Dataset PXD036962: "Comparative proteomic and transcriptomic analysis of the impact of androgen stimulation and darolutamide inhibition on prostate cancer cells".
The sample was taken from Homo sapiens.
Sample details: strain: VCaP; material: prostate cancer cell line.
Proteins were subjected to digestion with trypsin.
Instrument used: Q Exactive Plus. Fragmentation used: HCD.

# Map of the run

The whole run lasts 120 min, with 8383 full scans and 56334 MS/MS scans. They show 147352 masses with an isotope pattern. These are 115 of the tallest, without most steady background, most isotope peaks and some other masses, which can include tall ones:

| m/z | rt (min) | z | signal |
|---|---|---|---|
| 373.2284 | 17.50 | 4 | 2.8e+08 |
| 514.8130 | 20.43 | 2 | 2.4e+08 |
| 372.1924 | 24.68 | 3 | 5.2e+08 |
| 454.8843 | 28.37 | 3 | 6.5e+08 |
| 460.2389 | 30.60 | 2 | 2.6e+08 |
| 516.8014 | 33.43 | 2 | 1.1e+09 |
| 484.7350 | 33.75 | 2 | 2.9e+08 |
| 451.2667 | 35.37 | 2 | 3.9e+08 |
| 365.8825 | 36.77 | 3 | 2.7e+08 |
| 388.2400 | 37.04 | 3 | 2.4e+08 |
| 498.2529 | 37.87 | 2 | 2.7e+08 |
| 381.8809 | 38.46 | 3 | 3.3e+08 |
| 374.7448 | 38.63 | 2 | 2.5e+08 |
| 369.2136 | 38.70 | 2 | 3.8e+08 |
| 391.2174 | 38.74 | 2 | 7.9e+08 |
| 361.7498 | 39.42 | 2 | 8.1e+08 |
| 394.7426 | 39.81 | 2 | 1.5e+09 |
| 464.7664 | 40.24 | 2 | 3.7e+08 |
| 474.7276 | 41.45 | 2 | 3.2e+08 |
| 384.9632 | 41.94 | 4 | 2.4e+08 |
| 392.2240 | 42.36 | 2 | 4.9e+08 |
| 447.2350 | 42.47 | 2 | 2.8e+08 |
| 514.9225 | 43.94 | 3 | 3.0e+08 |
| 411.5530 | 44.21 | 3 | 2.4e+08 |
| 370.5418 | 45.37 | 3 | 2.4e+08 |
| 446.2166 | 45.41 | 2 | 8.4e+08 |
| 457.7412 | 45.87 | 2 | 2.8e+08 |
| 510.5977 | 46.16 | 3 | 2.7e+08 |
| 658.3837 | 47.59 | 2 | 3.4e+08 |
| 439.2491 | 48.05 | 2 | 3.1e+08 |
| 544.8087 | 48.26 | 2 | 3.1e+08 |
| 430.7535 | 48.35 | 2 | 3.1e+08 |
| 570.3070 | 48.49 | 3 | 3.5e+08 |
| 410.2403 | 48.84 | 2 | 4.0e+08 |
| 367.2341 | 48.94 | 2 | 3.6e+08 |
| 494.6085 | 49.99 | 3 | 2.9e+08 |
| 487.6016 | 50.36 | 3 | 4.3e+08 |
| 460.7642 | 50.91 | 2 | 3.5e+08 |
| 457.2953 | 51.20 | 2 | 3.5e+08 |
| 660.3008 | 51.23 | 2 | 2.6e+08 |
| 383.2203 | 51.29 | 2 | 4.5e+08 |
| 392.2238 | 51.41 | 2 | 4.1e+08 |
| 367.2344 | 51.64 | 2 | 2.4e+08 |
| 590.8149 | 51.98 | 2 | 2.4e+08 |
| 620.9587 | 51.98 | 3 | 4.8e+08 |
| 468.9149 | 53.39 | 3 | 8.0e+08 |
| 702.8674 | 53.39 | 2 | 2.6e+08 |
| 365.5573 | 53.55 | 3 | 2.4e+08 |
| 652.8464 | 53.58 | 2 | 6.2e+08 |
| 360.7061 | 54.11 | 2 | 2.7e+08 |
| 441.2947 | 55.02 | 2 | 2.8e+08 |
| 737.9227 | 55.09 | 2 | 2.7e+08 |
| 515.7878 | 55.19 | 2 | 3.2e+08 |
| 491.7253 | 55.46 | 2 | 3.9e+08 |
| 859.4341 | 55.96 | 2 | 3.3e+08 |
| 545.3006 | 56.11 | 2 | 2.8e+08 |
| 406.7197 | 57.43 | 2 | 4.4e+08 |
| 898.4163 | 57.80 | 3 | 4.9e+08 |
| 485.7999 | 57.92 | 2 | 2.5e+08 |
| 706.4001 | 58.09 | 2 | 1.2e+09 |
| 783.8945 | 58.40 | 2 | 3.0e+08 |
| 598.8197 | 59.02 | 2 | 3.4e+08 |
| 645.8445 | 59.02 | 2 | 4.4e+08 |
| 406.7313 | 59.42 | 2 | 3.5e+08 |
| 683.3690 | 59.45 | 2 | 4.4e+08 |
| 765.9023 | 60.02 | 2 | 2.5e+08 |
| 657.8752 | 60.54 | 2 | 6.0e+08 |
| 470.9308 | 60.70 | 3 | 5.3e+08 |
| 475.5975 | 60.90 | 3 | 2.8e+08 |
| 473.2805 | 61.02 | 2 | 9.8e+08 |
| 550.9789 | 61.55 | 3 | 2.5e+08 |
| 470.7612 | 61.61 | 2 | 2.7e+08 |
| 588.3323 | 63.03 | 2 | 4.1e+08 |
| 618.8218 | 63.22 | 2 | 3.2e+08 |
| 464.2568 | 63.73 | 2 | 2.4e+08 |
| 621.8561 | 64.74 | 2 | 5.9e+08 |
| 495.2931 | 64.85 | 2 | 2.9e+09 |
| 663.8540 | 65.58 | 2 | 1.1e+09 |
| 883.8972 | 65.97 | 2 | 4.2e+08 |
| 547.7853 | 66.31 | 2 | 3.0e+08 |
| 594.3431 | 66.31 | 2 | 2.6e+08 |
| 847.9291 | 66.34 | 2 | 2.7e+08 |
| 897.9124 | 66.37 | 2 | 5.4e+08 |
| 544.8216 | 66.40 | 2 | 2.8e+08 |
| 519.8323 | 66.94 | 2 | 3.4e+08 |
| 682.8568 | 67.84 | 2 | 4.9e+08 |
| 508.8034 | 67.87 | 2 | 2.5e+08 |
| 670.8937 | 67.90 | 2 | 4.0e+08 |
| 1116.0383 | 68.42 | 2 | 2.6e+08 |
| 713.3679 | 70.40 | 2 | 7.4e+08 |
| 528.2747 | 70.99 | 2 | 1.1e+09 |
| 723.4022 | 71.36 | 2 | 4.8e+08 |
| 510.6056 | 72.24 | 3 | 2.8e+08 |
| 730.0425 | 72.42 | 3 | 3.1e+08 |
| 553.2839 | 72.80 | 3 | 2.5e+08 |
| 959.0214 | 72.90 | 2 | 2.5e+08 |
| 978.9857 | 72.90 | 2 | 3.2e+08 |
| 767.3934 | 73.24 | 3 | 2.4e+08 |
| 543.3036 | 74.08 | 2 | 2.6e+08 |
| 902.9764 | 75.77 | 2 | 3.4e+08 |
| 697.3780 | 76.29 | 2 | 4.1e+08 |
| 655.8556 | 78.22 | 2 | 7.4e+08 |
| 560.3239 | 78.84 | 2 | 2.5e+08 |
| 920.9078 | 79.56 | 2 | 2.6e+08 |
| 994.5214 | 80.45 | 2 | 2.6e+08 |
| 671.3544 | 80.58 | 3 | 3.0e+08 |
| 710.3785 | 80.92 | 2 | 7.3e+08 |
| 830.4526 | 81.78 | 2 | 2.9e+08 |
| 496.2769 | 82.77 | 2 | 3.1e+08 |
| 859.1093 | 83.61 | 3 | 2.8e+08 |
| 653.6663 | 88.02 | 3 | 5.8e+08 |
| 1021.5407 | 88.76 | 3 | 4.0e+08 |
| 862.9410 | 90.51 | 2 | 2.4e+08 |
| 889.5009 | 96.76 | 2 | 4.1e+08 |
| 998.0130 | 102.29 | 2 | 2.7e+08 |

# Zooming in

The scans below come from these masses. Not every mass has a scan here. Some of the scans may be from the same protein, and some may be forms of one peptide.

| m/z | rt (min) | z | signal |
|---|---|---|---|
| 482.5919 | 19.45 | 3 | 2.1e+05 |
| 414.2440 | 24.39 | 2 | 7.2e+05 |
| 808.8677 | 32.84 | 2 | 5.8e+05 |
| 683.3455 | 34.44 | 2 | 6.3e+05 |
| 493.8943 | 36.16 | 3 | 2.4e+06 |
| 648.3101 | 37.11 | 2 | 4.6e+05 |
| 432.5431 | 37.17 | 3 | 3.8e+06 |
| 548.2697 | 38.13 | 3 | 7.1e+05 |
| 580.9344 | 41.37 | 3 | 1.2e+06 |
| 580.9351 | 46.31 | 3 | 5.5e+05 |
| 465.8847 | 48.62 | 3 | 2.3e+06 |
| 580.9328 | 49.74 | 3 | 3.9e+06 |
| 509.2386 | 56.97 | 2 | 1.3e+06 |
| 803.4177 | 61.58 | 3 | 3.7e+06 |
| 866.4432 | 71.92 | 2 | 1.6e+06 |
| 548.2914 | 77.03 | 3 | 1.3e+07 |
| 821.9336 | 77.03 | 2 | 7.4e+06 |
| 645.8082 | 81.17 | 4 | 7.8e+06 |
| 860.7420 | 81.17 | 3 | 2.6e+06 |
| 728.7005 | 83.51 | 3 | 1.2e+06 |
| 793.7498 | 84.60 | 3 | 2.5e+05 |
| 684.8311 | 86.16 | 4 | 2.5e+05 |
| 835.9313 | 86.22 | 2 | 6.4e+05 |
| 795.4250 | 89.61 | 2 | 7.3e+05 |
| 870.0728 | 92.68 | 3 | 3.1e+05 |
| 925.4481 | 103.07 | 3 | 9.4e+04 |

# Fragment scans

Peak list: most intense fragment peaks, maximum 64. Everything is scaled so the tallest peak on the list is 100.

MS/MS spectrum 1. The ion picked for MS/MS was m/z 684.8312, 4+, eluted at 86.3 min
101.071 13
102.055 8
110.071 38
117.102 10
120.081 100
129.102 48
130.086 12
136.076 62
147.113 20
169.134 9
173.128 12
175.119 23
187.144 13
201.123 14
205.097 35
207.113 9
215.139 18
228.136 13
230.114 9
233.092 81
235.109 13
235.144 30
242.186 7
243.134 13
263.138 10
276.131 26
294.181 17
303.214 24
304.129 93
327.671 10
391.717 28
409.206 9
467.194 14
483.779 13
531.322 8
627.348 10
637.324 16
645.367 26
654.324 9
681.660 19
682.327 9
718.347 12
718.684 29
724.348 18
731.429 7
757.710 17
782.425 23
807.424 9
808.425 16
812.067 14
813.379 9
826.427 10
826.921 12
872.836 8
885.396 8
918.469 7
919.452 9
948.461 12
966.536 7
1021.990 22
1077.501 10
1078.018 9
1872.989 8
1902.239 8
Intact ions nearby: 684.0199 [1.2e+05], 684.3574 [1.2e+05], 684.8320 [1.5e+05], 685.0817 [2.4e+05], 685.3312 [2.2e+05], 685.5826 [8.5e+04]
Sequence: [+27.9949]-GFAYVQFEDVRDAEDALHNLDRK
Probability: 80%
Source protein: Serine/arginine-rich splicing factor 10 (SRSF10, O75494), if the peptide is right
Peak assignments:
mz,ion
101.071,immonium Q
102.055,immonium E
110.071,immonium H
120.081,immonium F
129.102,y1-H2O
130.086,y1-NH3
136.076,immonium Y
147.113,y1
205.097,a2
207.113,int(AY-CO)
228.136,int(VQ)
233.092,b2
235.109,int(AY)
235.144,int(YV-CO)
263.138,int(YV)
276.131,a3
303.214,y2
304.129,b3
391.717,y6(2+)
467.194,b4
483.779,y8(2+)
531.322,y4
627.348,y5-H2O
645.367,y5
681.660,y17(3+)
724.348,y18(3+)
782.425,y6
826.427,y14(2+)
826.921,y14(2+) isotope
948.461,y16(2+)
966.536,y8
1021.990,y17(2+)
1077.501,y18-NH3(2+)

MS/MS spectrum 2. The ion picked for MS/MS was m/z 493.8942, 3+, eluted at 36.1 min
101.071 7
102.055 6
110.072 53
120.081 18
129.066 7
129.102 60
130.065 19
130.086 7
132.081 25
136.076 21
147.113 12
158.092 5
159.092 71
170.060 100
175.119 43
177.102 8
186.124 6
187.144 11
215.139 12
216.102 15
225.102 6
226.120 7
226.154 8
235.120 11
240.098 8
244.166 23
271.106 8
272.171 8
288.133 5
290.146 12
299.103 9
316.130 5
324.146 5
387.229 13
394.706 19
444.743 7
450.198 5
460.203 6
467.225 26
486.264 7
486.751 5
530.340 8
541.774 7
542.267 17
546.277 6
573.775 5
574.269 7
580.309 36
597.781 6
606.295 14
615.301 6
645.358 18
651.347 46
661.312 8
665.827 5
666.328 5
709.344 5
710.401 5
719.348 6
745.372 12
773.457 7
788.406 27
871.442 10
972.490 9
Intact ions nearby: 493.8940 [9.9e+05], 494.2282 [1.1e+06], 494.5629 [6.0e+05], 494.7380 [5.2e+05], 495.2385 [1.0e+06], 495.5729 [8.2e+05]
Sequence: WEQTM[+15.9949]HAIYER
Probability: 99%
Source protein: Malonyl-CoA-acyl carrier protein transacylase, mitochondrial (MCAT, Q8IVS2)
Peak assignments:
mz,ion
101.071,immonium Q
102.055,immonium E
110.072,immonium H
136.076,immonium Y
158.092,y1-NH3
159.092,immonium W
175.119,y1
288.133,a2
316.130,b2
394.706,y6(2+)
450.198,y3-NH3
467.225,y3
573.775,y9-H2O(2+)
574.269,y9-NH3(2+)
580.309,y4
651.347,y5
788.406,y6
871.442,y7-CH4SO
972.490,y8-CH4SO

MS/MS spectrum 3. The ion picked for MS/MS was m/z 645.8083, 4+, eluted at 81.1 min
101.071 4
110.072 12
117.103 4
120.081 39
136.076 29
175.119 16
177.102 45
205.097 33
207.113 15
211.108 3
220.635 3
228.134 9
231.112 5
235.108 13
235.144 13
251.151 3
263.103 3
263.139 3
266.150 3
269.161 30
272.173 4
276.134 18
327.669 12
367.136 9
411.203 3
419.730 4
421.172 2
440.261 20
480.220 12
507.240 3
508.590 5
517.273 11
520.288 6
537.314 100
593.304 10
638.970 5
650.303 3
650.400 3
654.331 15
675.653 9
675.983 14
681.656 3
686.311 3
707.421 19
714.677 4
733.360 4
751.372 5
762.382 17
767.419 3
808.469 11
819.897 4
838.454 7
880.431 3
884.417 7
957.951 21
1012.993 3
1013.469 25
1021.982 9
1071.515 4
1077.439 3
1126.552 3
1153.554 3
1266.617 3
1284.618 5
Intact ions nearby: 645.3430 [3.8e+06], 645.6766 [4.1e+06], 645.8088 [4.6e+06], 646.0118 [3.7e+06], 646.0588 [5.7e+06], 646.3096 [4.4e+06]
Sequence: GFAYVQFEDVRDAEDALHNLDR
Probability: 99%
Source protein: Serine/arginine-rich splicing factor 10 (SRSF10, O75494)
Peak assignments:
mz,ion
101.071,immonium Q
110.072,immonium H
120.081,immonium F
136.076,immonium Y
175.119,y1
177.102,a2
205.097,b2
207.113,int(AY-CO)
228.134,int(VQ)
235.108,int(AY)
235.144,int(YV-CO)
251.151,int(LH)
263.139,int(YV)
276.134,b3
327.669,y5(2+)
419.730,y7(2+)
508.590,y13(3+)
517.273,y4
638.970,y16(3+)
654.331,y5
681.656,y17(3+)
714.677,y18(3+)
762.382,y13(2+)
767.419,y6
819.897,y14(2+)
838.454,y7
884.417,y15(2+)
957.951,y16(2+)
1013.469,y17-NH3(2+)
1021.982,y17(2+)
1071.515,y18(2+)
1153.554,y10
Further peaks fit a co-eluting peptide: DNHLLGTFDLTGIPPAPR (3+), giving y2 272.173, b3 367.136, y4 440.261, b4 480.220, y5 537.314, b5 593.304, y6 650.400, y7 707.421, b7 751.372, y8 808.469, b10 1126.552, b12 1284.618

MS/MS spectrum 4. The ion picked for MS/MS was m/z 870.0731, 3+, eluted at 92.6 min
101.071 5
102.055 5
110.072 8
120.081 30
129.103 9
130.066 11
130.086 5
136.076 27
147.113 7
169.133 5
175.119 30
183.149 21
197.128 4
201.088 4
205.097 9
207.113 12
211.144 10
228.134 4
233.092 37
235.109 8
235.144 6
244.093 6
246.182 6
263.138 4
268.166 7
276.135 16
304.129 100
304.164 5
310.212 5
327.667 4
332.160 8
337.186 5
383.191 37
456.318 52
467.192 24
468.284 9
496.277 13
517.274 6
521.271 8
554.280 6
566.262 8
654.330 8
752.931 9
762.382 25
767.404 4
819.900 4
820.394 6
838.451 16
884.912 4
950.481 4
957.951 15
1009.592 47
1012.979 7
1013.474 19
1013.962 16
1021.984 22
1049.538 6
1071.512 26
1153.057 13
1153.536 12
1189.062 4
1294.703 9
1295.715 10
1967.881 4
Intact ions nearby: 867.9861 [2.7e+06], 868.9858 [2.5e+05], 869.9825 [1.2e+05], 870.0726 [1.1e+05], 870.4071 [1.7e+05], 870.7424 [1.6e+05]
Relative to scan 3, this peptide measures about 27.99 Da heavier. The peaks in common include that scan's y5(2+), y6, y7, y13(2+), y14(2+), y16(2+), y17(2+) and y18(2+). Moved by the same mass: that scan's b2 to 233.092, b3 to 304.129.
Sequence: [+27.9949]-GFAYVQFEDVRDAEDALHNLDR
Probability: 85%
Source protein: Serine/arginine-rich splicing factor 10 (SRSF10, O75494)
Peak assignments:
mz,ion
101.071,immonium Q
102.055,immonium E
110.072,immonium H
120.081,immonium F
136.076,immonium Y
175.119,y1
201.088,int(AE)
205.097,a2
207.113,int(AY-CO)
228.134,int(VQ)
233.092,b2
235.109,int(AY)
235.144,int(YV-CO)
263.138,int(YV)
276.135,a3
304.129,b3
327.667,y5(2+)
467.192,b4
517.274,y4
566.262,b5
654.330,y5
762.382,y13(2+)
767.404,y6
819.900,y14(2+)
838.451,y7
957.951,y16(2+)
1012.979,y17-H2O(2+)
1013.474,y17-NH3(2+)
1021.984,y17(2+)
1071.512,y18(2+)
1153.057,y19(2+)

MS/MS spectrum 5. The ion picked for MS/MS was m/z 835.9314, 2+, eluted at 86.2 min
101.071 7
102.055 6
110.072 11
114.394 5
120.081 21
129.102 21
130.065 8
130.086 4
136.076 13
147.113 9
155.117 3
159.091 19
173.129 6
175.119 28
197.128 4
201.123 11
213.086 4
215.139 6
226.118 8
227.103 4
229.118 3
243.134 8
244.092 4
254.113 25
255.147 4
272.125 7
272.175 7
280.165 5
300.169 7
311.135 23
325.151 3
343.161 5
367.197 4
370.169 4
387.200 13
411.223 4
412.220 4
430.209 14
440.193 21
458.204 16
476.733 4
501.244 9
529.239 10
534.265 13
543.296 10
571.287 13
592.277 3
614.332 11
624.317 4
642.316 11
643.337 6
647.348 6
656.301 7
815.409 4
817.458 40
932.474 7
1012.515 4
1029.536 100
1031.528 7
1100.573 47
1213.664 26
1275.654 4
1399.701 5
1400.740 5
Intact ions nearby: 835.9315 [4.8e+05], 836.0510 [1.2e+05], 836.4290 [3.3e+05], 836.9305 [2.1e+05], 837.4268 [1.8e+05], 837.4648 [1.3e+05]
Sequence: [+27.9949]-DKWLAPDGLIFPDR
Probability: 75%
Not ruled out: DK[+27.9949]WLAPDGLIFPDR 10%
Source protein: Protein arginine N-methyltransferase 1 (PRMT1, Q99873)
Peak assignments for the first candidate:
mz,ion
120.081,immonium F
159.091,immonium W
175.119,y1
213.086,int(PD)
254.113,b2-H2O
272.125,b2
272.175,int(WL-CO)
300.169,int(WL)
370.169,y3-NH3
387.200,y3
430.209,a3
440.193,b3-H2O
458.204,b3
534.265,y4
543.296,a4
571.287,b4
614.332,a5
624.317,b5-H2O
642.316,b5
647.348,y5
817.458,y7
932.474,y8
1012.515,y9-NH3
1029.536,y9
1100.573,y10
1213.664,y11

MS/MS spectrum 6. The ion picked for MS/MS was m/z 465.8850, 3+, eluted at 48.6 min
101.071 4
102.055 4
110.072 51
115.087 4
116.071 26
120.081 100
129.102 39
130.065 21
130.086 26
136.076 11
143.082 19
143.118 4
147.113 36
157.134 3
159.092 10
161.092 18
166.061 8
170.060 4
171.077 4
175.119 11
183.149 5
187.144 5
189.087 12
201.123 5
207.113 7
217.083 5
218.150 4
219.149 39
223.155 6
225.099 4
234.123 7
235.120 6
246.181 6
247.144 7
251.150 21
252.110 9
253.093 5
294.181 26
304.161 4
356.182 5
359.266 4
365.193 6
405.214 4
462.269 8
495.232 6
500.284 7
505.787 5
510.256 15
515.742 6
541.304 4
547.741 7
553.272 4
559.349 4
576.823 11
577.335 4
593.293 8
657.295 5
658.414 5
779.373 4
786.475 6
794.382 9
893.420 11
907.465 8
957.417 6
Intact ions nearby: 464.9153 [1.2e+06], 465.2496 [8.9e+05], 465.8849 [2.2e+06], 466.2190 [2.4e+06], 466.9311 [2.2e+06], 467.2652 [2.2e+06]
Sequence: STLHNWM[+15.9949]SEFK
Probability: 99%
Source protein: SWI/SNF-related matrix-associated actin-dependent regulator of chromatin subfamily A member 5 (SMARCA5, O60264)
Peak assignments:
mz,ion
102.055,immonium E
110.072,immonium H
120.081,immonium F
129.102,y1-H2O
130.086,y1-NH3
147.113,y1
159.092,immonium W
161.092,a2
171.077,b2-H2O
189.087,b2
217.083,int(SE)
223.155,int(LH-CO)
251.150,int(LH)
252.110,int(HN)
294.181,y2
365.193,int(LHN)
405.214,y3-H2O
510.256,y4
515.742,y8-CH4SO(2+)
547.741,y8(2+)
553.272,b5
593.293,y5-CH4SO
657.295,y5
779.373,y6-CH4SO
893.420,y7-CH4SO
957.417,y7

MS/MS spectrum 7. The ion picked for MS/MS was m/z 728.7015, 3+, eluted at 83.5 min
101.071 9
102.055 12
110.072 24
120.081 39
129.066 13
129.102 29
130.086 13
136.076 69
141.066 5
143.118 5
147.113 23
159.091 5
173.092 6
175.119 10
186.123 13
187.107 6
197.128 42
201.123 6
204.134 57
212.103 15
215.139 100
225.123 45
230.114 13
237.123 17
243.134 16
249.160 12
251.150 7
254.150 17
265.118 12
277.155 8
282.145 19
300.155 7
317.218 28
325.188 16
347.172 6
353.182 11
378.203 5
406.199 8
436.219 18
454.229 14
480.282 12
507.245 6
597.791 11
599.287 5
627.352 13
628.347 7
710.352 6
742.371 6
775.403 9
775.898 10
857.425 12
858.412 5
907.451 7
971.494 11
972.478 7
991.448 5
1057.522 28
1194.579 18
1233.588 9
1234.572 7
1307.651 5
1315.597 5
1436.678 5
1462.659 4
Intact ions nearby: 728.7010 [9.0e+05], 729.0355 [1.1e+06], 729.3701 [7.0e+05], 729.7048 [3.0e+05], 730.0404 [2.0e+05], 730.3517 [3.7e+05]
Sequence: ELGATYLELHSLDDFYIGK
Probability: 99%
Source protein: Rho-related BTB domain-containing protein 3 (RHOBTB3, O94955)
Peak assignments:
mz,ion
101.071,int(GA-CO)
102.055,a1
110.072,immonium H
120.081,immonium F
129.066,int(GA)
129.102,y1-H2O
130.086,y1-NH3
136.076,immonium Y
147.113,y1
173.092,int(AT)
186.123,y2-H2O
187.107,y2-NH3
201.123,int(SL)
204.134,y2
212.103,int(GAT-H2O)
215.139,a2
225.123,b2-H2O
230.114,int(GAT)
237.123,int(TY-CO)
243.134,b2
249.160,int(YL-CO)
251.150,int(LH)
265.118,int(TY)
277.155,int(YL)
282.145,b3-H2O
300.155,b3
317.218,y3
353.182,b4-H2O
378.203,int(TYL)
406.199,int(YLE)
454.229,b5-H2O
480.282,y4
507.245,int(TYLE)
597.791,y10(2+)
627.352,y5
710.352,y12-NH3(2+)
742.371,y6
775.403,y13(2+)
775.898,y13(2+) isotope
907.451,y15(2+)
971.494,y17(2+)
1057.522,y9
1194.579,y10
1307.651,y11

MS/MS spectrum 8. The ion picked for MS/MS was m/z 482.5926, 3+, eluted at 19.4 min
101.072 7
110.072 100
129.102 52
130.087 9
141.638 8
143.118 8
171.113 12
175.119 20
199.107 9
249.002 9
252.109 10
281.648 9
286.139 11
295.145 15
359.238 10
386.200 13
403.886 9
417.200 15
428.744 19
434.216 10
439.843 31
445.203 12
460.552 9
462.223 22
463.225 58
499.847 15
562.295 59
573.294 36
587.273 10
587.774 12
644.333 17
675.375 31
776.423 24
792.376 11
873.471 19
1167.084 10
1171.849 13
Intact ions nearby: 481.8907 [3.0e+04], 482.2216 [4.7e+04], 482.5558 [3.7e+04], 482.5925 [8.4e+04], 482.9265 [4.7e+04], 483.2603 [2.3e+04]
Sequence: RQC[+57.0215]KPTIVSNSR
Probability: 99%
Source protein: RNA polymerase-associated protein RTF1 homolog (RTF1, Q92541)
Peak assignments:
mz,ion
101.072,immonium Q
175.119,y1
281.648,y5(2+)
386.200,b6(2+)
417.200,a3
445.203,b3
463.225,y4
562.295,y5
573.294,b4
675.375,y6
776.423,y7
873.471,y8

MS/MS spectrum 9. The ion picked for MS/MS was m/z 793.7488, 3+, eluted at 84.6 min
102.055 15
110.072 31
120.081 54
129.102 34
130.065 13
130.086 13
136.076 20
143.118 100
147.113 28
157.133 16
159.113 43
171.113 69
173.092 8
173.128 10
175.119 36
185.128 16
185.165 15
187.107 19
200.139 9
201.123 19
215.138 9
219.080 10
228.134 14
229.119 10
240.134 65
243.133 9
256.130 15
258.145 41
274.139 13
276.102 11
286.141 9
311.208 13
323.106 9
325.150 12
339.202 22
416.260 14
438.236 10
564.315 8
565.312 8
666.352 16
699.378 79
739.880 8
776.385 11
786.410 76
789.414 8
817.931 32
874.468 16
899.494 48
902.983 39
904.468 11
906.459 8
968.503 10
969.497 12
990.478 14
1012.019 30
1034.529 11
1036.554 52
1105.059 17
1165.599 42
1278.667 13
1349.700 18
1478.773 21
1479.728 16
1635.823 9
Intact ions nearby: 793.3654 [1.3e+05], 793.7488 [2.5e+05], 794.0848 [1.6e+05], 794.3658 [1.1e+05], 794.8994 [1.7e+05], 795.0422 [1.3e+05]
Sequence: AVSVSMGLGVEALEHLSPGEQLR
Probability: 99%
Source protein: Androgen receptor (AR, P10275)
Peak assignments:
mz,ion
102.055,immonium E
110.072,immonium H
143.118,a2
157.133,int(AL-CO)
159.113,int(VS-CO)
171.113,b2
173.128,int(LS-CO)
175.119,y1
185.128,int(AL)
187.107,int(VS)
201.123,int(LS)
215.138,int(LE-CO)
219.080,int(SM)
228.134,int(GLG)
229.119,int(VE)
240.134,b3-H2O
243.133,int(LE)
256.130,int(SVS-H2O)
258.145,b3
274.139,int(SVS)
276.102,int(SMG)
286.141,int(GVE)
339.202,b4-H2O
416.260,y3
666.352,y12-H2O(2+)
699.378,y6
739.880,y13(2+)
786.410,y7
789.414,y14(2+)
817.931,y15(2+)
874.468,y16(2+)
899.494,y8
902.983,y17(2+)
968.503,y18(2+)
1012.019,y19(2+)
1036.554,y9
1105.059,y21(2+)
1165.599,y10
1278.667,y11
1349.700,y12
1478.773,y13

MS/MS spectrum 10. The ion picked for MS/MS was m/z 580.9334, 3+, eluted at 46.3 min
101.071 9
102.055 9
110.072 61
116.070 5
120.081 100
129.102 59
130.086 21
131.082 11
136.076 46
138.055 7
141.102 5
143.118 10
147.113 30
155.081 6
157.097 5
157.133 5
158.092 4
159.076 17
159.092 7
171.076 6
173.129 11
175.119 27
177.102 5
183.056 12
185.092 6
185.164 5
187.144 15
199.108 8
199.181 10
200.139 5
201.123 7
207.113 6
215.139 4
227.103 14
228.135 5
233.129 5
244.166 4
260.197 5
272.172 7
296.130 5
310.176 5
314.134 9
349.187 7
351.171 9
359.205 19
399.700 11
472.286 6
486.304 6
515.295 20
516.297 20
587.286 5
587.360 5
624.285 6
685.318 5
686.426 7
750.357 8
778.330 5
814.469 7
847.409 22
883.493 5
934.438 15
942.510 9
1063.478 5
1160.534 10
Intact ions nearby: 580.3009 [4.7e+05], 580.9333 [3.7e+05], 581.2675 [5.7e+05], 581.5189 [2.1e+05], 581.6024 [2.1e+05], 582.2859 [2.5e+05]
Sequence: TGFSTSPESPYTHW[+15.9949]K
Probability: 90%
Source protein: Protein arginine N-methyltransferase 1 (PRMT1, Q99873)
Peak assignments:
mz,ion
102.055,immonium E
110.072,immonium H
120.081,immonium F
129.102,y1-H2O
130.086,y1-NH3
131.082,a2
136.076,immonium Y
147.113,y1
157.097,int(SP-CO)
159.076,b2
159.092,immonium W
185.092,int(SP)
199.108,int(PE-CO)
227.103,int(PE)
314.134,int(SPE)
349.187,y2
587.286,y4
624.285,y10(2+)
750.357,y5
847.409,y6
934.438,y7
1063.478,y8
1160.534,y9

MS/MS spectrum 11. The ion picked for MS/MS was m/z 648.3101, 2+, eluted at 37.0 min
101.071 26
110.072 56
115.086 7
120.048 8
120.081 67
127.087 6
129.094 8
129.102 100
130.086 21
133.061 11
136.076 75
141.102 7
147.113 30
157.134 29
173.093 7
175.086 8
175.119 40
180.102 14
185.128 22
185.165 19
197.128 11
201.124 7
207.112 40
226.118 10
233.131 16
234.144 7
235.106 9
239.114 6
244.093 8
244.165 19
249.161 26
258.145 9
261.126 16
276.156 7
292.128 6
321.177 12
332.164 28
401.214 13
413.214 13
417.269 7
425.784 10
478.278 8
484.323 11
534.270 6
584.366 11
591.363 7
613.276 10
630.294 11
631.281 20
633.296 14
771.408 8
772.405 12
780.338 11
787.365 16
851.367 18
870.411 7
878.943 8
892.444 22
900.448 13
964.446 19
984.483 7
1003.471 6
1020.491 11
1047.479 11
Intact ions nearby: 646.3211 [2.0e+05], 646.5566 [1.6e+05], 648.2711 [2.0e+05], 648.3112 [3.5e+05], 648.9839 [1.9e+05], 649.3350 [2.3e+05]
Sequence: ALM[+15.9949]LAM[+15.9949]GYHEK
Probability: 99%
Source protein: NEDD8 ultimate buster 1 (NUB1, Q9Y5A7)
Peak assignments:
mz,ion
110.072,immonium H
129.102,y1-H2O
130.086,y1-NH3
136.076,immonium Y
147.113,y1
157.134,a2
185.128,b2
258.145,y2-H2O
276.156,y2
332.164,b3
413.214,y3
633.296,y5
780.338,y6
851.367,y7

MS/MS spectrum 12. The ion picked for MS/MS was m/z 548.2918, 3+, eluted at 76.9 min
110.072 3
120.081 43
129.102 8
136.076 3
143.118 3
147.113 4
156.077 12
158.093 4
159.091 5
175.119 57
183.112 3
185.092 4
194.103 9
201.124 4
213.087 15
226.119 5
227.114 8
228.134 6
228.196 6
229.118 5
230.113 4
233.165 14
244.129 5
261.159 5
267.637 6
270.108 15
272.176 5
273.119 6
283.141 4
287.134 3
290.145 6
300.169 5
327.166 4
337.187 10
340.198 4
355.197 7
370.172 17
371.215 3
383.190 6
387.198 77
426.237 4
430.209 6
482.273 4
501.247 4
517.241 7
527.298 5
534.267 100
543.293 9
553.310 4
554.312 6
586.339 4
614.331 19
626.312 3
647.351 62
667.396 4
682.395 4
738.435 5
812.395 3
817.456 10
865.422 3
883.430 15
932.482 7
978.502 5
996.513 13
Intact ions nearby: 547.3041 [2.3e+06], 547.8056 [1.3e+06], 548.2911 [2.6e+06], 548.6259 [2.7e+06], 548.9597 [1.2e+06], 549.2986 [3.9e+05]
Sequence: DKWLAPDGLIFPDR
Probability: 99%
Source protein: Protein arginine N-methyltransferase 1 (PRMT1, Q99873)
Peak assignments:
mz,ion
120.081,immonium F
158.093,y1-NH3
159.091,immonium W
175.119,y1
185.092,int(PD-CO)
194.103,y3(2+)
213.087,int(PD)
226.119,b2-H2O
233.165,int(IF-CO)
244.129,b2
261.159,int(IF)
267.637,y4(2+)
270.108,int(PDG)
272.176,int(WL-CO)
273.119,y2-NH3
290.145,y2
300.169,int(WL)
370.172,y3-NH3
383.190,int(PDGL)
387.198,y3
430.209,b3
517.241,y4-NH3
534.267,y4
543.293,b4
614.331,b5
647.351,y5
817.456,y7
865.422,b8-H2O
883.430,b8
932.482,y8
978.502,b9-H2O
996.513,b9

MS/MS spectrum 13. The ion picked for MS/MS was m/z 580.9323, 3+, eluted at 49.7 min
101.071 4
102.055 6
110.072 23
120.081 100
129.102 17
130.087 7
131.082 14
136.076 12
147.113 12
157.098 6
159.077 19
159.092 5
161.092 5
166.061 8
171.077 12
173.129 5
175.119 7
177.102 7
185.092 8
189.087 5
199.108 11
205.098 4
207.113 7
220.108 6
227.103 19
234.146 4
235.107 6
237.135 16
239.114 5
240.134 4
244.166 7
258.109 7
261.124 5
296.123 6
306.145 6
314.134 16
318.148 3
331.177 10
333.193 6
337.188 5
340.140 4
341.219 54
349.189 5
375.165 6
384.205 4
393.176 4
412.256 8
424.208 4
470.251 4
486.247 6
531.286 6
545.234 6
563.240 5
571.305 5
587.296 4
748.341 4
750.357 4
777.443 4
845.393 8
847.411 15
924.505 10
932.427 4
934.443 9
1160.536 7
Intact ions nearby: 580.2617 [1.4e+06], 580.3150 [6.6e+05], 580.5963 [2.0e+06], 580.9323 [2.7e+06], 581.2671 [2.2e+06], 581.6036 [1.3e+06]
Same precursor as scan 10, but 3 min later. The peaks in common include scan 10's b2, y1, y2, y4, y5, y6, y7 and y9.
Sequence: TGFSTSPESPYTHW[+15.9949]K
Probability: 75%
Source protein: Protein arginine N-methyltransferase 1 (PRMT1, Q99873), if the peptide is right
Peak assignments:
mz,ion
102.055,immonium E
110.072,immonium H
120.081,immonium F
129.102,y1-H2O
130.087,y1-NH3
131.082,a2
136.076,immonium Y
147.113,y1
157.098,int(SP-CO)
159.077,b2
159.092,immonium W
161.092,int(ST-CO)
171.077,int(ST-H2O)
177.102,int(GF-CO)
185.092,int(SP)
189.087,int(ST)
199.108,int(PE-CO)
205.098,int(GF)
207.113,int(FS-CO)
227.103,int(PE)
235.107,int(FS)
239.114,int(TH)
261.124,int(PY)
296.123,int(SPE-H2O)
306.145,b3
314.134,int(SPE)
331.177,y2-H2O
340.140,int(HW[+15.9949])
349.189,y2
375.165,b4-H2O
393.176,b4
424.208,y6(2+)
486.247,y3
587.296,y4
750.357,y5
847.411,y6
934.443,y7
1160.536,y9

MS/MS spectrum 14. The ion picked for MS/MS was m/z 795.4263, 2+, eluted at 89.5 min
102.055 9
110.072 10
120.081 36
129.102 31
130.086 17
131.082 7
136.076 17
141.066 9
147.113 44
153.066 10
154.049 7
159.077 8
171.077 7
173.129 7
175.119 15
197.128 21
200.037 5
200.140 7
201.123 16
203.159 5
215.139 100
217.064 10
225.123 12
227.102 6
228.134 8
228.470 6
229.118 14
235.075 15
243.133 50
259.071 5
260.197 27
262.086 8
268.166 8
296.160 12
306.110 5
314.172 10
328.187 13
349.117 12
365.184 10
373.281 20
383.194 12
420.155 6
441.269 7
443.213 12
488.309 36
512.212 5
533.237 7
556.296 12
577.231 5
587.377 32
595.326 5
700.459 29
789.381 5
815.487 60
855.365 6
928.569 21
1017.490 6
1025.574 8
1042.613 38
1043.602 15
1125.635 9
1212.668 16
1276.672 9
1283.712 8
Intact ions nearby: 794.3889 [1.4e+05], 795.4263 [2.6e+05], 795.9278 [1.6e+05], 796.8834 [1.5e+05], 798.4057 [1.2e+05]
Sequence: ELASM[+15.9949]NLDIVDLLK
Probability: 99%
Source protein: Rho-related BTB domain-containing protein 3 (RHOBTB3, O94955)
Peak assignments:
mz,ion
102.055,a1
129.102,y1-H2O
130.086,y1-NH3
131.082,int(AS-CO)
141.066,int(AS-H2O)
147.113,y1
159.077,int(AS)
200.140,int(NL-CO)
201.123,int(LD-CO)
215.139,a2
217.064,int(SM[+15.9949]-H2O)
225.123,b2-H2O
228.134,int(NL)
229.118,int(LD)
235.075,int(SM[+15.9949])
243.133,b2
260.197,y2
262.086,int(M[+15.9949]N)
296.160,b3-H2O
306.110,int(ASM[+15.9949])
314.172,b3
328.187,int(DIV)
349.117,int(SM[+15.9949]N)
373.281,y3
383.194,b4-H2O
420.155,int(ASM[+15.9949]N)
441.269,int(LDIV)
443.213,int(DIVD)
488.309,y4
587.377,y5
595.326,y10(2+)
700.459,y6
815.487,y7
928.569,y8
1042.613,y9
1276.672,y11
1283.712,y12-CH4SO

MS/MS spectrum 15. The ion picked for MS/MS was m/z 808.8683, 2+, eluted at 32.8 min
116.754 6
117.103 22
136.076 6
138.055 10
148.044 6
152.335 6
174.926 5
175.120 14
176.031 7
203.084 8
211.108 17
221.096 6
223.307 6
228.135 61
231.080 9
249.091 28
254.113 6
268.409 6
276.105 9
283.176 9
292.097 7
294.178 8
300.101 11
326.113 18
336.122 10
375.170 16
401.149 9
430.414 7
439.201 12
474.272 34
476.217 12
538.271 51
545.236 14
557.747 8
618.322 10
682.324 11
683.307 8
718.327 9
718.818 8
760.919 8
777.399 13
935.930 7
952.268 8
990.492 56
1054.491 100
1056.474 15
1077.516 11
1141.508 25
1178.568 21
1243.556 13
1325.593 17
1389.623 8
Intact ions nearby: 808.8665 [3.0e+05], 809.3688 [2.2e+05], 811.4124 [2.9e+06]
Sequence: VQM[+15.9949]TSPSSTGSPM[+15.9949]FK
Probability: 99%
Source protein: Nuclear pore complex protein Nup153 (NUP153, P49790)
Peak assignments:
mz,ion
211.108,b2-NH3
228.135,b2
294.178,y2
336.122,int(M[+15.9949]TS)
375.170,b3
474.272,y4-CH4SO
476.217,b4
538.271,y4
545.236,b5-H2O
618.322,y6-CH4SO
682.324,y6
990.492,y10-CH4SO
1054.491,y10
1077.516,y11-CH4SO
1141.508,y11
1178.568,y12-CH4SO
1389.623,y13

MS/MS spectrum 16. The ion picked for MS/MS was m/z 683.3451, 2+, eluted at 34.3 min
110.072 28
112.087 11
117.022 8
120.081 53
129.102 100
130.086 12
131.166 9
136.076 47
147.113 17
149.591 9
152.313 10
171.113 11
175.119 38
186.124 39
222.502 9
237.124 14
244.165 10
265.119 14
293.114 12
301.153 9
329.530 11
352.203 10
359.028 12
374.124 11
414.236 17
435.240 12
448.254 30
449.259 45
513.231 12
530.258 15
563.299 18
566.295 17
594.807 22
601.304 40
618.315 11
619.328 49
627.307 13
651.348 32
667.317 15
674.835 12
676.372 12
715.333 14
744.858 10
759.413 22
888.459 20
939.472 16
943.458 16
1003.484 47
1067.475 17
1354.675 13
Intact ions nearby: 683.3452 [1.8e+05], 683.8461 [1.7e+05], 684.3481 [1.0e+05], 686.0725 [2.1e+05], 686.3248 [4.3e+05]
Sequence: IGKDEM[+15.9949]LQM[+15.9949]IR
Probability: 90%
Source protein: SWI/SNF-related matrix-associated actin-dependent regulator of chromatin subfamily A member 5 (SMARCA5, O60264)
Peak assignments:
mz,ion
112.087,immonium R-NH3
171.113,b2
175.119,y1
414.236,b4
435.240,y3
563.299,y4
651.348,precursor-CH4SO(2+)
674.835,precursor-NH3(2+)
676.372,y5
888.459,y7-CH4SO
1003.484,y8-CH4SO
1067.475,y8

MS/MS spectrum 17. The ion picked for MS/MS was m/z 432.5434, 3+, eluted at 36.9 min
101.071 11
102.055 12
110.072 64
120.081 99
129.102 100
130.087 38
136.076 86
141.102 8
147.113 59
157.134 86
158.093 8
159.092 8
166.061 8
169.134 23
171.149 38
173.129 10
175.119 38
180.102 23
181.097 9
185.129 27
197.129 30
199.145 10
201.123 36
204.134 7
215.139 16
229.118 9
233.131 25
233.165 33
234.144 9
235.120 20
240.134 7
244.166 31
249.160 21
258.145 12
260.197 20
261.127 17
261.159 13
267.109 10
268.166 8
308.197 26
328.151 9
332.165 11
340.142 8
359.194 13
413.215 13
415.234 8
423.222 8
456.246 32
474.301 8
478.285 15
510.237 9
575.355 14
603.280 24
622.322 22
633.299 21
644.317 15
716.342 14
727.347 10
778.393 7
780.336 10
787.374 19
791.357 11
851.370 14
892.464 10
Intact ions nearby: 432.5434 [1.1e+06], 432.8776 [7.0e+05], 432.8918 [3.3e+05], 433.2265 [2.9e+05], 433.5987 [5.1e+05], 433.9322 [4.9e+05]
The same neutral mass as scan 11, at another charge and at about the same time. Shared peaks include that scan's b2, b3, y1, y3, y5, y6 and y7.
Sequence: ALM[+15.9949]LAM[+15.9949]GYHEK
Probability: 99%
Source protein: NEDD8 ultimate buster 1 (NUB1, Q9Y5A7)
Peak assignments:
mz,ion
102.055,immonium E
110.072,immonium H
129.102,y1-H2O
130.087,y1-NH3
136.076,immonium Y
147.113,y1
157.134,a2
185.129,b2
258.145,y2-H2O
268.166,b3-CH4SO
332.165,b3
413.215,y3
633.299,y5
780.336,y6
787.374,y7-CH4SO
851.370,y7

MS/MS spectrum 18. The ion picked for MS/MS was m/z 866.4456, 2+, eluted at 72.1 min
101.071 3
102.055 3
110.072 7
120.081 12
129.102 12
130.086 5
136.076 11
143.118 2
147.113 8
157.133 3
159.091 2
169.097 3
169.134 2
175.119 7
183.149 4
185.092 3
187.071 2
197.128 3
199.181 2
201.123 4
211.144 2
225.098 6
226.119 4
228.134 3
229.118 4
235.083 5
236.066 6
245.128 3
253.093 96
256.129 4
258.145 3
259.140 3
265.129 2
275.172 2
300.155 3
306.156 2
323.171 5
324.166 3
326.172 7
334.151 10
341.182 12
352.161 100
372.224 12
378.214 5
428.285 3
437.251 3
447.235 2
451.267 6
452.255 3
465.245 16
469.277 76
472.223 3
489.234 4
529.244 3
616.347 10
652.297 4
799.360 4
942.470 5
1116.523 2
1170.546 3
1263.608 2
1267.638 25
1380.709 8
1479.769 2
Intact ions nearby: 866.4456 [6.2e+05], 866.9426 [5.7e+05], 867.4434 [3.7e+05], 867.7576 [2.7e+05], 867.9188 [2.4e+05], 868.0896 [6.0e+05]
Sequence: DHVLPIDYYFPPQK
Probability: 90%
Source protein: Androgen receptor (AR, P10275)
Peak assignments:
mz,ion
101.071,immonium Q
110.072,immonium H
120.081,immonium F
129.102,y1-H2O
130.086,y1-NH3
136.076,immonium Y
147.113,y1
183.149,int(LP-CO)
201.123,int(ID-CO)
211.144,int(LP)
225.098,a2
226.119,int(PQ)
229.118,int(ID)
235.083,b2-H2O
245.128,int(FP)
253.093,b2
258.145,y2-NH3
275.172,y2
323.171,int(PPQ)
324.166,a3
326.172,int(PID)
334.151,b3-H2O
352.161,b3
372.224,y3
437.251,a4
447.235,b4-H2O
451.267,y4-H2O
452.255,y4-NH3
465.245,b4
469.277,y4
489.234,int(PIDY)
616.347,y5
652.297,int(PIDYY)
799.360,int(PIDYYF)
942.470,y7
1116.523,b9
1263.608,b10
1267.638,y10
1380.709,y11

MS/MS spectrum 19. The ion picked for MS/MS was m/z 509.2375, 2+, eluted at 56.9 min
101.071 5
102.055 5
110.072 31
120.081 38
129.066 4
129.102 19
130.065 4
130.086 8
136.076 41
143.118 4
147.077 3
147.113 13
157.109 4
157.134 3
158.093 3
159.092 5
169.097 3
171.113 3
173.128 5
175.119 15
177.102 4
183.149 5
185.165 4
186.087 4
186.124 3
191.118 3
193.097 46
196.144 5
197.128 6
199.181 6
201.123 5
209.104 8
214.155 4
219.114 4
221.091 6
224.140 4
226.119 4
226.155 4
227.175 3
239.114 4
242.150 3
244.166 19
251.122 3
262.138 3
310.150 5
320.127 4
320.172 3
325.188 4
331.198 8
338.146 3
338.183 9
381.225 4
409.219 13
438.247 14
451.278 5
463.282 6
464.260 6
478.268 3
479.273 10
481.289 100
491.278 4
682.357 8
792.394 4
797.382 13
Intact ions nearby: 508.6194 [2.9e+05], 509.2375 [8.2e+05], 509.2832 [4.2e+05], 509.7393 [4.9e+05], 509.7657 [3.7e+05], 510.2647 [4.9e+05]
Sequence: GYDGFFSPK
Probability: 99%
Source protein: CCR4-NOT transcription complex subunit 6-like (CNOT6L, Q96LI5)
Peak assignments:
mz,ion
120.081,immonium F
129.102,y1-H2O
130.086,y1-NH3
136.076,immonium Y
147.113,y1
193.097,a2
221.091,b2
226.155,y2-H2O
244.166,y2
320.127,int(DGF)
331.198,y3
478.268,y4
682.357,y6
797.382,y7

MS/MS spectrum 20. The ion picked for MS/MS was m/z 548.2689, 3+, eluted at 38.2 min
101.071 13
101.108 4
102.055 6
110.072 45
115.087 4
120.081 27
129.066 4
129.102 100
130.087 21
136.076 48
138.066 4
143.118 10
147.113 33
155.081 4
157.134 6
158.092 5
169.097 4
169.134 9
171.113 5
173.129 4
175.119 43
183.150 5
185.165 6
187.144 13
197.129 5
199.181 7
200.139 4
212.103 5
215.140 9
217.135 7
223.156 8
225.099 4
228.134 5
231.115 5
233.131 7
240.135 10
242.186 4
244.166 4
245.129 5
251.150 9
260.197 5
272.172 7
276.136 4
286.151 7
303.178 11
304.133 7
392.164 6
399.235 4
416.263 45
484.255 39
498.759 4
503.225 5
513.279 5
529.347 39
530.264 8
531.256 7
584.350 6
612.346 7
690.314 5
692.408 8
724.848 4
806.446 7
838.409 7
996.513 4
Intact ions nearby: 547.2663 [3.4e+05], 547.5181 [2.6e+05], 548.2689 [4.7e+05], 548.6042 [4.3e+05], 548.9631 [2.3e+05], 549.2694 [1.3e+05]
Sequence: IKEGM[+15.9949]DM[+15.9949]NYIIQR
Probability: 99%
Source protein: SAP30-binding protein (SAP30BP, Q9UHR5)
Peak assignments:
mz,ion
101.071,immonium Q
101.108,immonium K
102.055,immonium E
136.076,immonium Y
158.092,y1-NH3
175.119,y1
242.186,b2
286.151,y2-NH3
303.178,y2
399.235,y3-NH3
416.263,y3
529.347,y4
690.314,b6
692.408,y5
806.446,y6

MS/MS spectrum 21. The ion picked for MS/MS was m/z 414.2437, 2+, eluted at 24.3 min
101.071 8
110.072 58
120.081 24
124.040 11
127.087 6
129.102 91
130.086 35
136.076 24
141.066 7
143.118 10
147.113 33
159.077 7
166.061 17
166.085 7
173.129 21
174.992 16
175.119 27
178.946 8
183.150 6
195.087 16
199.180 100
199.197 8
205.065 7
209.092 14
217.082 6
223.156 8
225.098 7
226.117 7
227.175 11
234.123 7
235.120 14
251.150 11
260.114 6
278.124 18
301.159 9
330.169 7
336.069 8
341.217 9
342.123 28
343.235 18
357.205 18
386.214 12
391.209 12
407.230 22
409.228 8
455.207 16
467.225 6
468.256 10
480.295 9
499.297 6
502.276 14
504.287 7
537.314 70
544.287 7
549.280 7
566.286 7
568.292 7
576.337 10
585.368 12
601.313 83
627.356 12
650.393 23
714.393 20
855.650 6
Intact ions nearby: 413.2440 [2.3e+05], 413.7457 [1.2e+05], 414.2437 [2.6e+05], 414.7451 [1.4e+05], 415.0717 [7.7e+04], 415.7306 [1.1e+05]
Sequence: IIGHM[+15.9949]LK
Probability: 99%
Source protein: Platelet-activating factor acetylhydrolase (PLA2G7, Q13093)
Peak assignments:
mz,ion
110.072,immonium H
129.102,y1-H2O
130.086,y1-NH3
147.113,y1
199.180,a2
227.175,b2
301.159,y5(2+)
342.123,int(GHM[+15.9949])
343.235,y3-CH4SO
407.230,y3
455.207,int(IGHM[+15.9949])
480.295,y4-CH4SO
537.314,y5-CH4SO
544.287,y4
568.292,b5
601.313,y5
650.393,y6-CH4SO
714.393,y6

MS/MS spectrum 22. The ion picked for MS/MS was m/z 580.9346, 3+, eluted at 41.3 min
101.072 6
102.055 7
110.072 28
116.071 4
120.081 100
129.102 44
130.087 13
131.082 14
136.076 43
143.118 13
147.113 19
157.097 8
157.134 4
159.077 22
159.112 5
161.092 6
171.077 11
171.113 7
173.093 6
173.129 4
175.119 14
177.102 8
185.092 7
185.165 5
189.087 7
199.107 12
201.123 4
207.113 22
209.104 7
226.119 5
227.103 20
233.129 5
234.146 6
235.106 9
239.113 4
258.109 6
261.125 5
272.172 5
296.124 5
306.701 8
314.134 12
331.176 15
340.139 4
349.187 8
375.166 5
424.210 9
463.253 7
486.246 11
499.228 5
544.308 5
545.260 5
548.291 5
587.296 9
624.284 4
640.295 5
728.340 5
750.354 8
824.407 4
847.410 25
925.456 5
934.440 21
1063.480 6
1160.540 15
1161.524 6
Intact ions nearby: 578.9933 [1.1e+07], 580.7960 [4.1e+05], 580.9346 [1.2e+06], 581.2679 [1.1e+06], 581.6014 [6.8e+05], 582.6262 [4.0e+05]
Same precursor as scan 10, but 5 min earlier. The peaks in common include scan 10's y2, y4, y5, y6, y7, y8, y9 and y10(2+).
Sequence: TGFSTSPESPYTHW[+15.9949]K
Probability: 90%
Source protein: Protein arginine N-methyltransferase 1 (PRMT1, Q99873)
Peak assignments:
mz,ion
102.055,immonium E
110.072,immonium H
120.081,immonium F
129.102,y1-H2O
130.087,y1-NH3
131.082,a2
136.076,immonium Y
147.113,y1
157.097,int(SP-CO)
159.077,b2
161.092,int(ST-CO)
171.077,int(ST-H2O)
185.092,int(SP)
189.087,int(ST)
199.107,int(PE-CO)
207.113,int(FS-CO)
227.103,int(PE)
233.129,int(PY-CO)
235.106,int(FS)
239.113,int(TH)
261.125,int(PY)
296.124,int(SPE-H2O)
314.134,int(SPE)
331.176,y2-H2O
340.139,int(HW[+15.9949])
349.187,y2
375.166,b4-H2O
424.210,y6(2+)
486.246,y3
499.228,int(PYTH)
587.296,y4
624.284,y10(2+)
750.354,y5
847.410,y6
934.440,y7
1063.480,y8
1160.540,y9

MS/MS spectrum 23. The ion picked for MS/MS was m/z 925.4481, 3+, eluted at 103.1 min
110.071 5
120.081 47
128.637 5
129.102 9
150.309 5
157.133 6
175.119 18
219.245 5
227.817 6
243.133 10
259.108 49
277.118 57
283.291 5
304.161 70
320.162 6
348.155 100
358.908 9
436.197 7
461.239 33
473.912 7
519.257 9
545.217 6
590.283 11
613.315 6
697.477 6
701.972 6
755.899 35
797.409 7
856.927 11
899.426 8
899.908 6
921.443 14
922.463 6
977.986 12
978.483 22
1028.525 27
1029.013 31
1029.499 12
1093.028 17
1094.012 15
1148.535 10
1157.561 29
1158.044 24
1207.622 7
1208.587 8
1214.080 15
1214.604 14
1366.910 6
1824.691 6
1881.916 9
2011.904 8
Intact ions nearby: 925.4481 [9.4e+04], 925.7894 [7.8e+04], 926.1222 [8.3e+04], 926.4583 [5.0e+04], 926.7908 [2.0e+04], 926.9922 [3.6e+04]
Sequence: [+42.0106]-SFALEETLESDWVAVRPHVFDER
Probability: 99%
Source protein: Junction-mediating and -regulatory protein (JMY, Q8N9B5)
Peak assignments:
mz,ion
110.071,immonium H
120.081,immonium F
175.119,y1
243.133,int(LE)
259.108,b2-H2O
277.118,b2
304.161,y2
320.162,a3
348.155,b3
461.239,b4
519.257,y8-H2O(2+)
590.283,b5
613.315,y10(2+)
755.899,y12(2+)
856.927,y14(2+)
899.426,y7
921.443,y15(2+)
977.986,y16(2+)
978.483,b17-NH3(2+)
1028.525,y17(2+)
1093.028,y18(2+)
1148.535,y19-H2O(2+)
1157.561,y19(2+)
1207.622,y10-H2O
1214.080,y20(2+)

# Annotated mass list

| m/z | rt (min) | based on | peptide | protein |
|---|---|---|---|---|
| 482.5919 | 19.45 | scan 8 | RQC[+57.0215]KPTIVSNSR | RTF1 |
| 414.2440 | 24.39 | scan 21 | IIGHM[+15.9949]LK | PLA2G7 |
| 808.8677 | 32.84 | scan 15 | VQM[+15.9949]TSPSSTGSPM[+15.9949]FK | NUP153 |
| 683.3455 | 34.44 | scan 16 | IGKDEM[+15.9949]LQM[+15.9949]IR | SMARCA5 |
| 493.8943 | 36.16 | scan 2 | WEQTM[+15.9949]HAIYER | MCAT |
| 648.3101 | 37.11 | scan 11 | ALM[+15.9949]LAM[+15.9949]GYHEK | NUB1 |
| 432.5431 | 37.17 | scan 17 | ALM[+15.9949]LAM[+15.9949]GYHEK | NUB1 |
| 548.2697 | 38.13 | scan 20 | IKEGM[+15.9949]DM[+15.9949]NYIIQR | SAP30BP |
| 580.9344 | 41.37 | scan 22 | TGFSTSPESPYTHW[+15.9949]K | PRMT1 |
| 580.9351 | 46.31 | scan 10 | TGFSTSPESPYTHW[+15.9949]K | PRMT1 |
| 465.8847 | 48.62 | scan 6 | STLHNWM[+15.9949]SEFK | SMARCA5 |
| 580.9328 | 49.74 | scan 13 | TGFSTSPESPYTHW[+15.9949]K (uncertain) | PRMT1, if the peptide is right |
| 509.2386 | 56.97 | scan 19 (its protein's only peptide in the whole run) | GYDGFFSPK | CNOT6L (rests on one peptide) |
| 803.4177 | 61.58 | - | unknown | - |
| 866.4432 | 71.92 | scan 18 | DHVLPIDYYFPPQK | AR |
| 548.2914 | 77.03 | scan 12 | DKWLAPDGLIFPDR | PRMT1 |
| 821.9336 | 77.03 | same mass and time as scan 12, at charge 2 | DKWLAPDGLIFPDR | PRMT1 |
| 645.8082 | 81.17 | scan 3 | GFAYVQFEDVRDAEDALHNLDR | SRSF10 |
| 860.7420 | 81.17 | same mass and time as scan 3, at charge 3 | GFAYVQFEDVRDAEDALHNLDR | SRSF10 |
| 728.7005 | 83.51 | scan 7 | ELGATYLELHSLDDFYIGK | RHOBTB3 |
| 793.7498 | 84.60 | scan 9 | AVSVSMGLGVEALEHLSPGEQLR | AR |
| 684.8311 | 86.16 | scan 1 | [+27.9949]-GFAYVQFEDVRDAEDALHNLDRK (uncertain) | SRSF10, if the peptide is right |
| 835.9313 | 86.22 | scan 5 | [+27.9949]-DKWLAPDGLIFPDR (site uncertain) | PRMT1 |
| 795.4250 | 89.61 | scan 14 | ELASM[+15.9949]NLDIVDLLK | RHOBTB3 |
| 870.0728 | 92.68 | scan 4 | [+27.9949]-GFAYVQFEDVRDAEDALHNLDR | SRSF10 |
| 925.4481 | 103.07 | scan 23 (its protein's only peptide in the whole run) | [+42.0106]-SFALEETLESDWVAVRPHVFDER | JMY (rests on one peptide) |

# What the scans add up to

- Scans 5, 10, 12 and 22: 2 peptides of Protein arginine N-methyltransferase 1 (PRMT1, Q99873). These scans cover residues 182-195 and 299-313 of its 371 residues. Scan 13 may belong here too.
- Scans 6 and 16: 2 peptides of SWI/SNF-related matrix-associated actin-dependent regulator of chromatin subfamily A member 5 (SMARCA5, O60264). These scans cover residues 239-249 and 645-655 of its 1052 residues.
- Scans 7 and 14: 2 peptides of Rho-related BTB domain-containing protein 3 (RHOBTB3, O94955). These scans cover residues 167-185 and 525-538 of its 611 residues.
- Scans 9 and 18: 2 peptides of Androgen receptor (AR, P10275). These scans cover residues 242-264 and 545-558 of its 920 residues.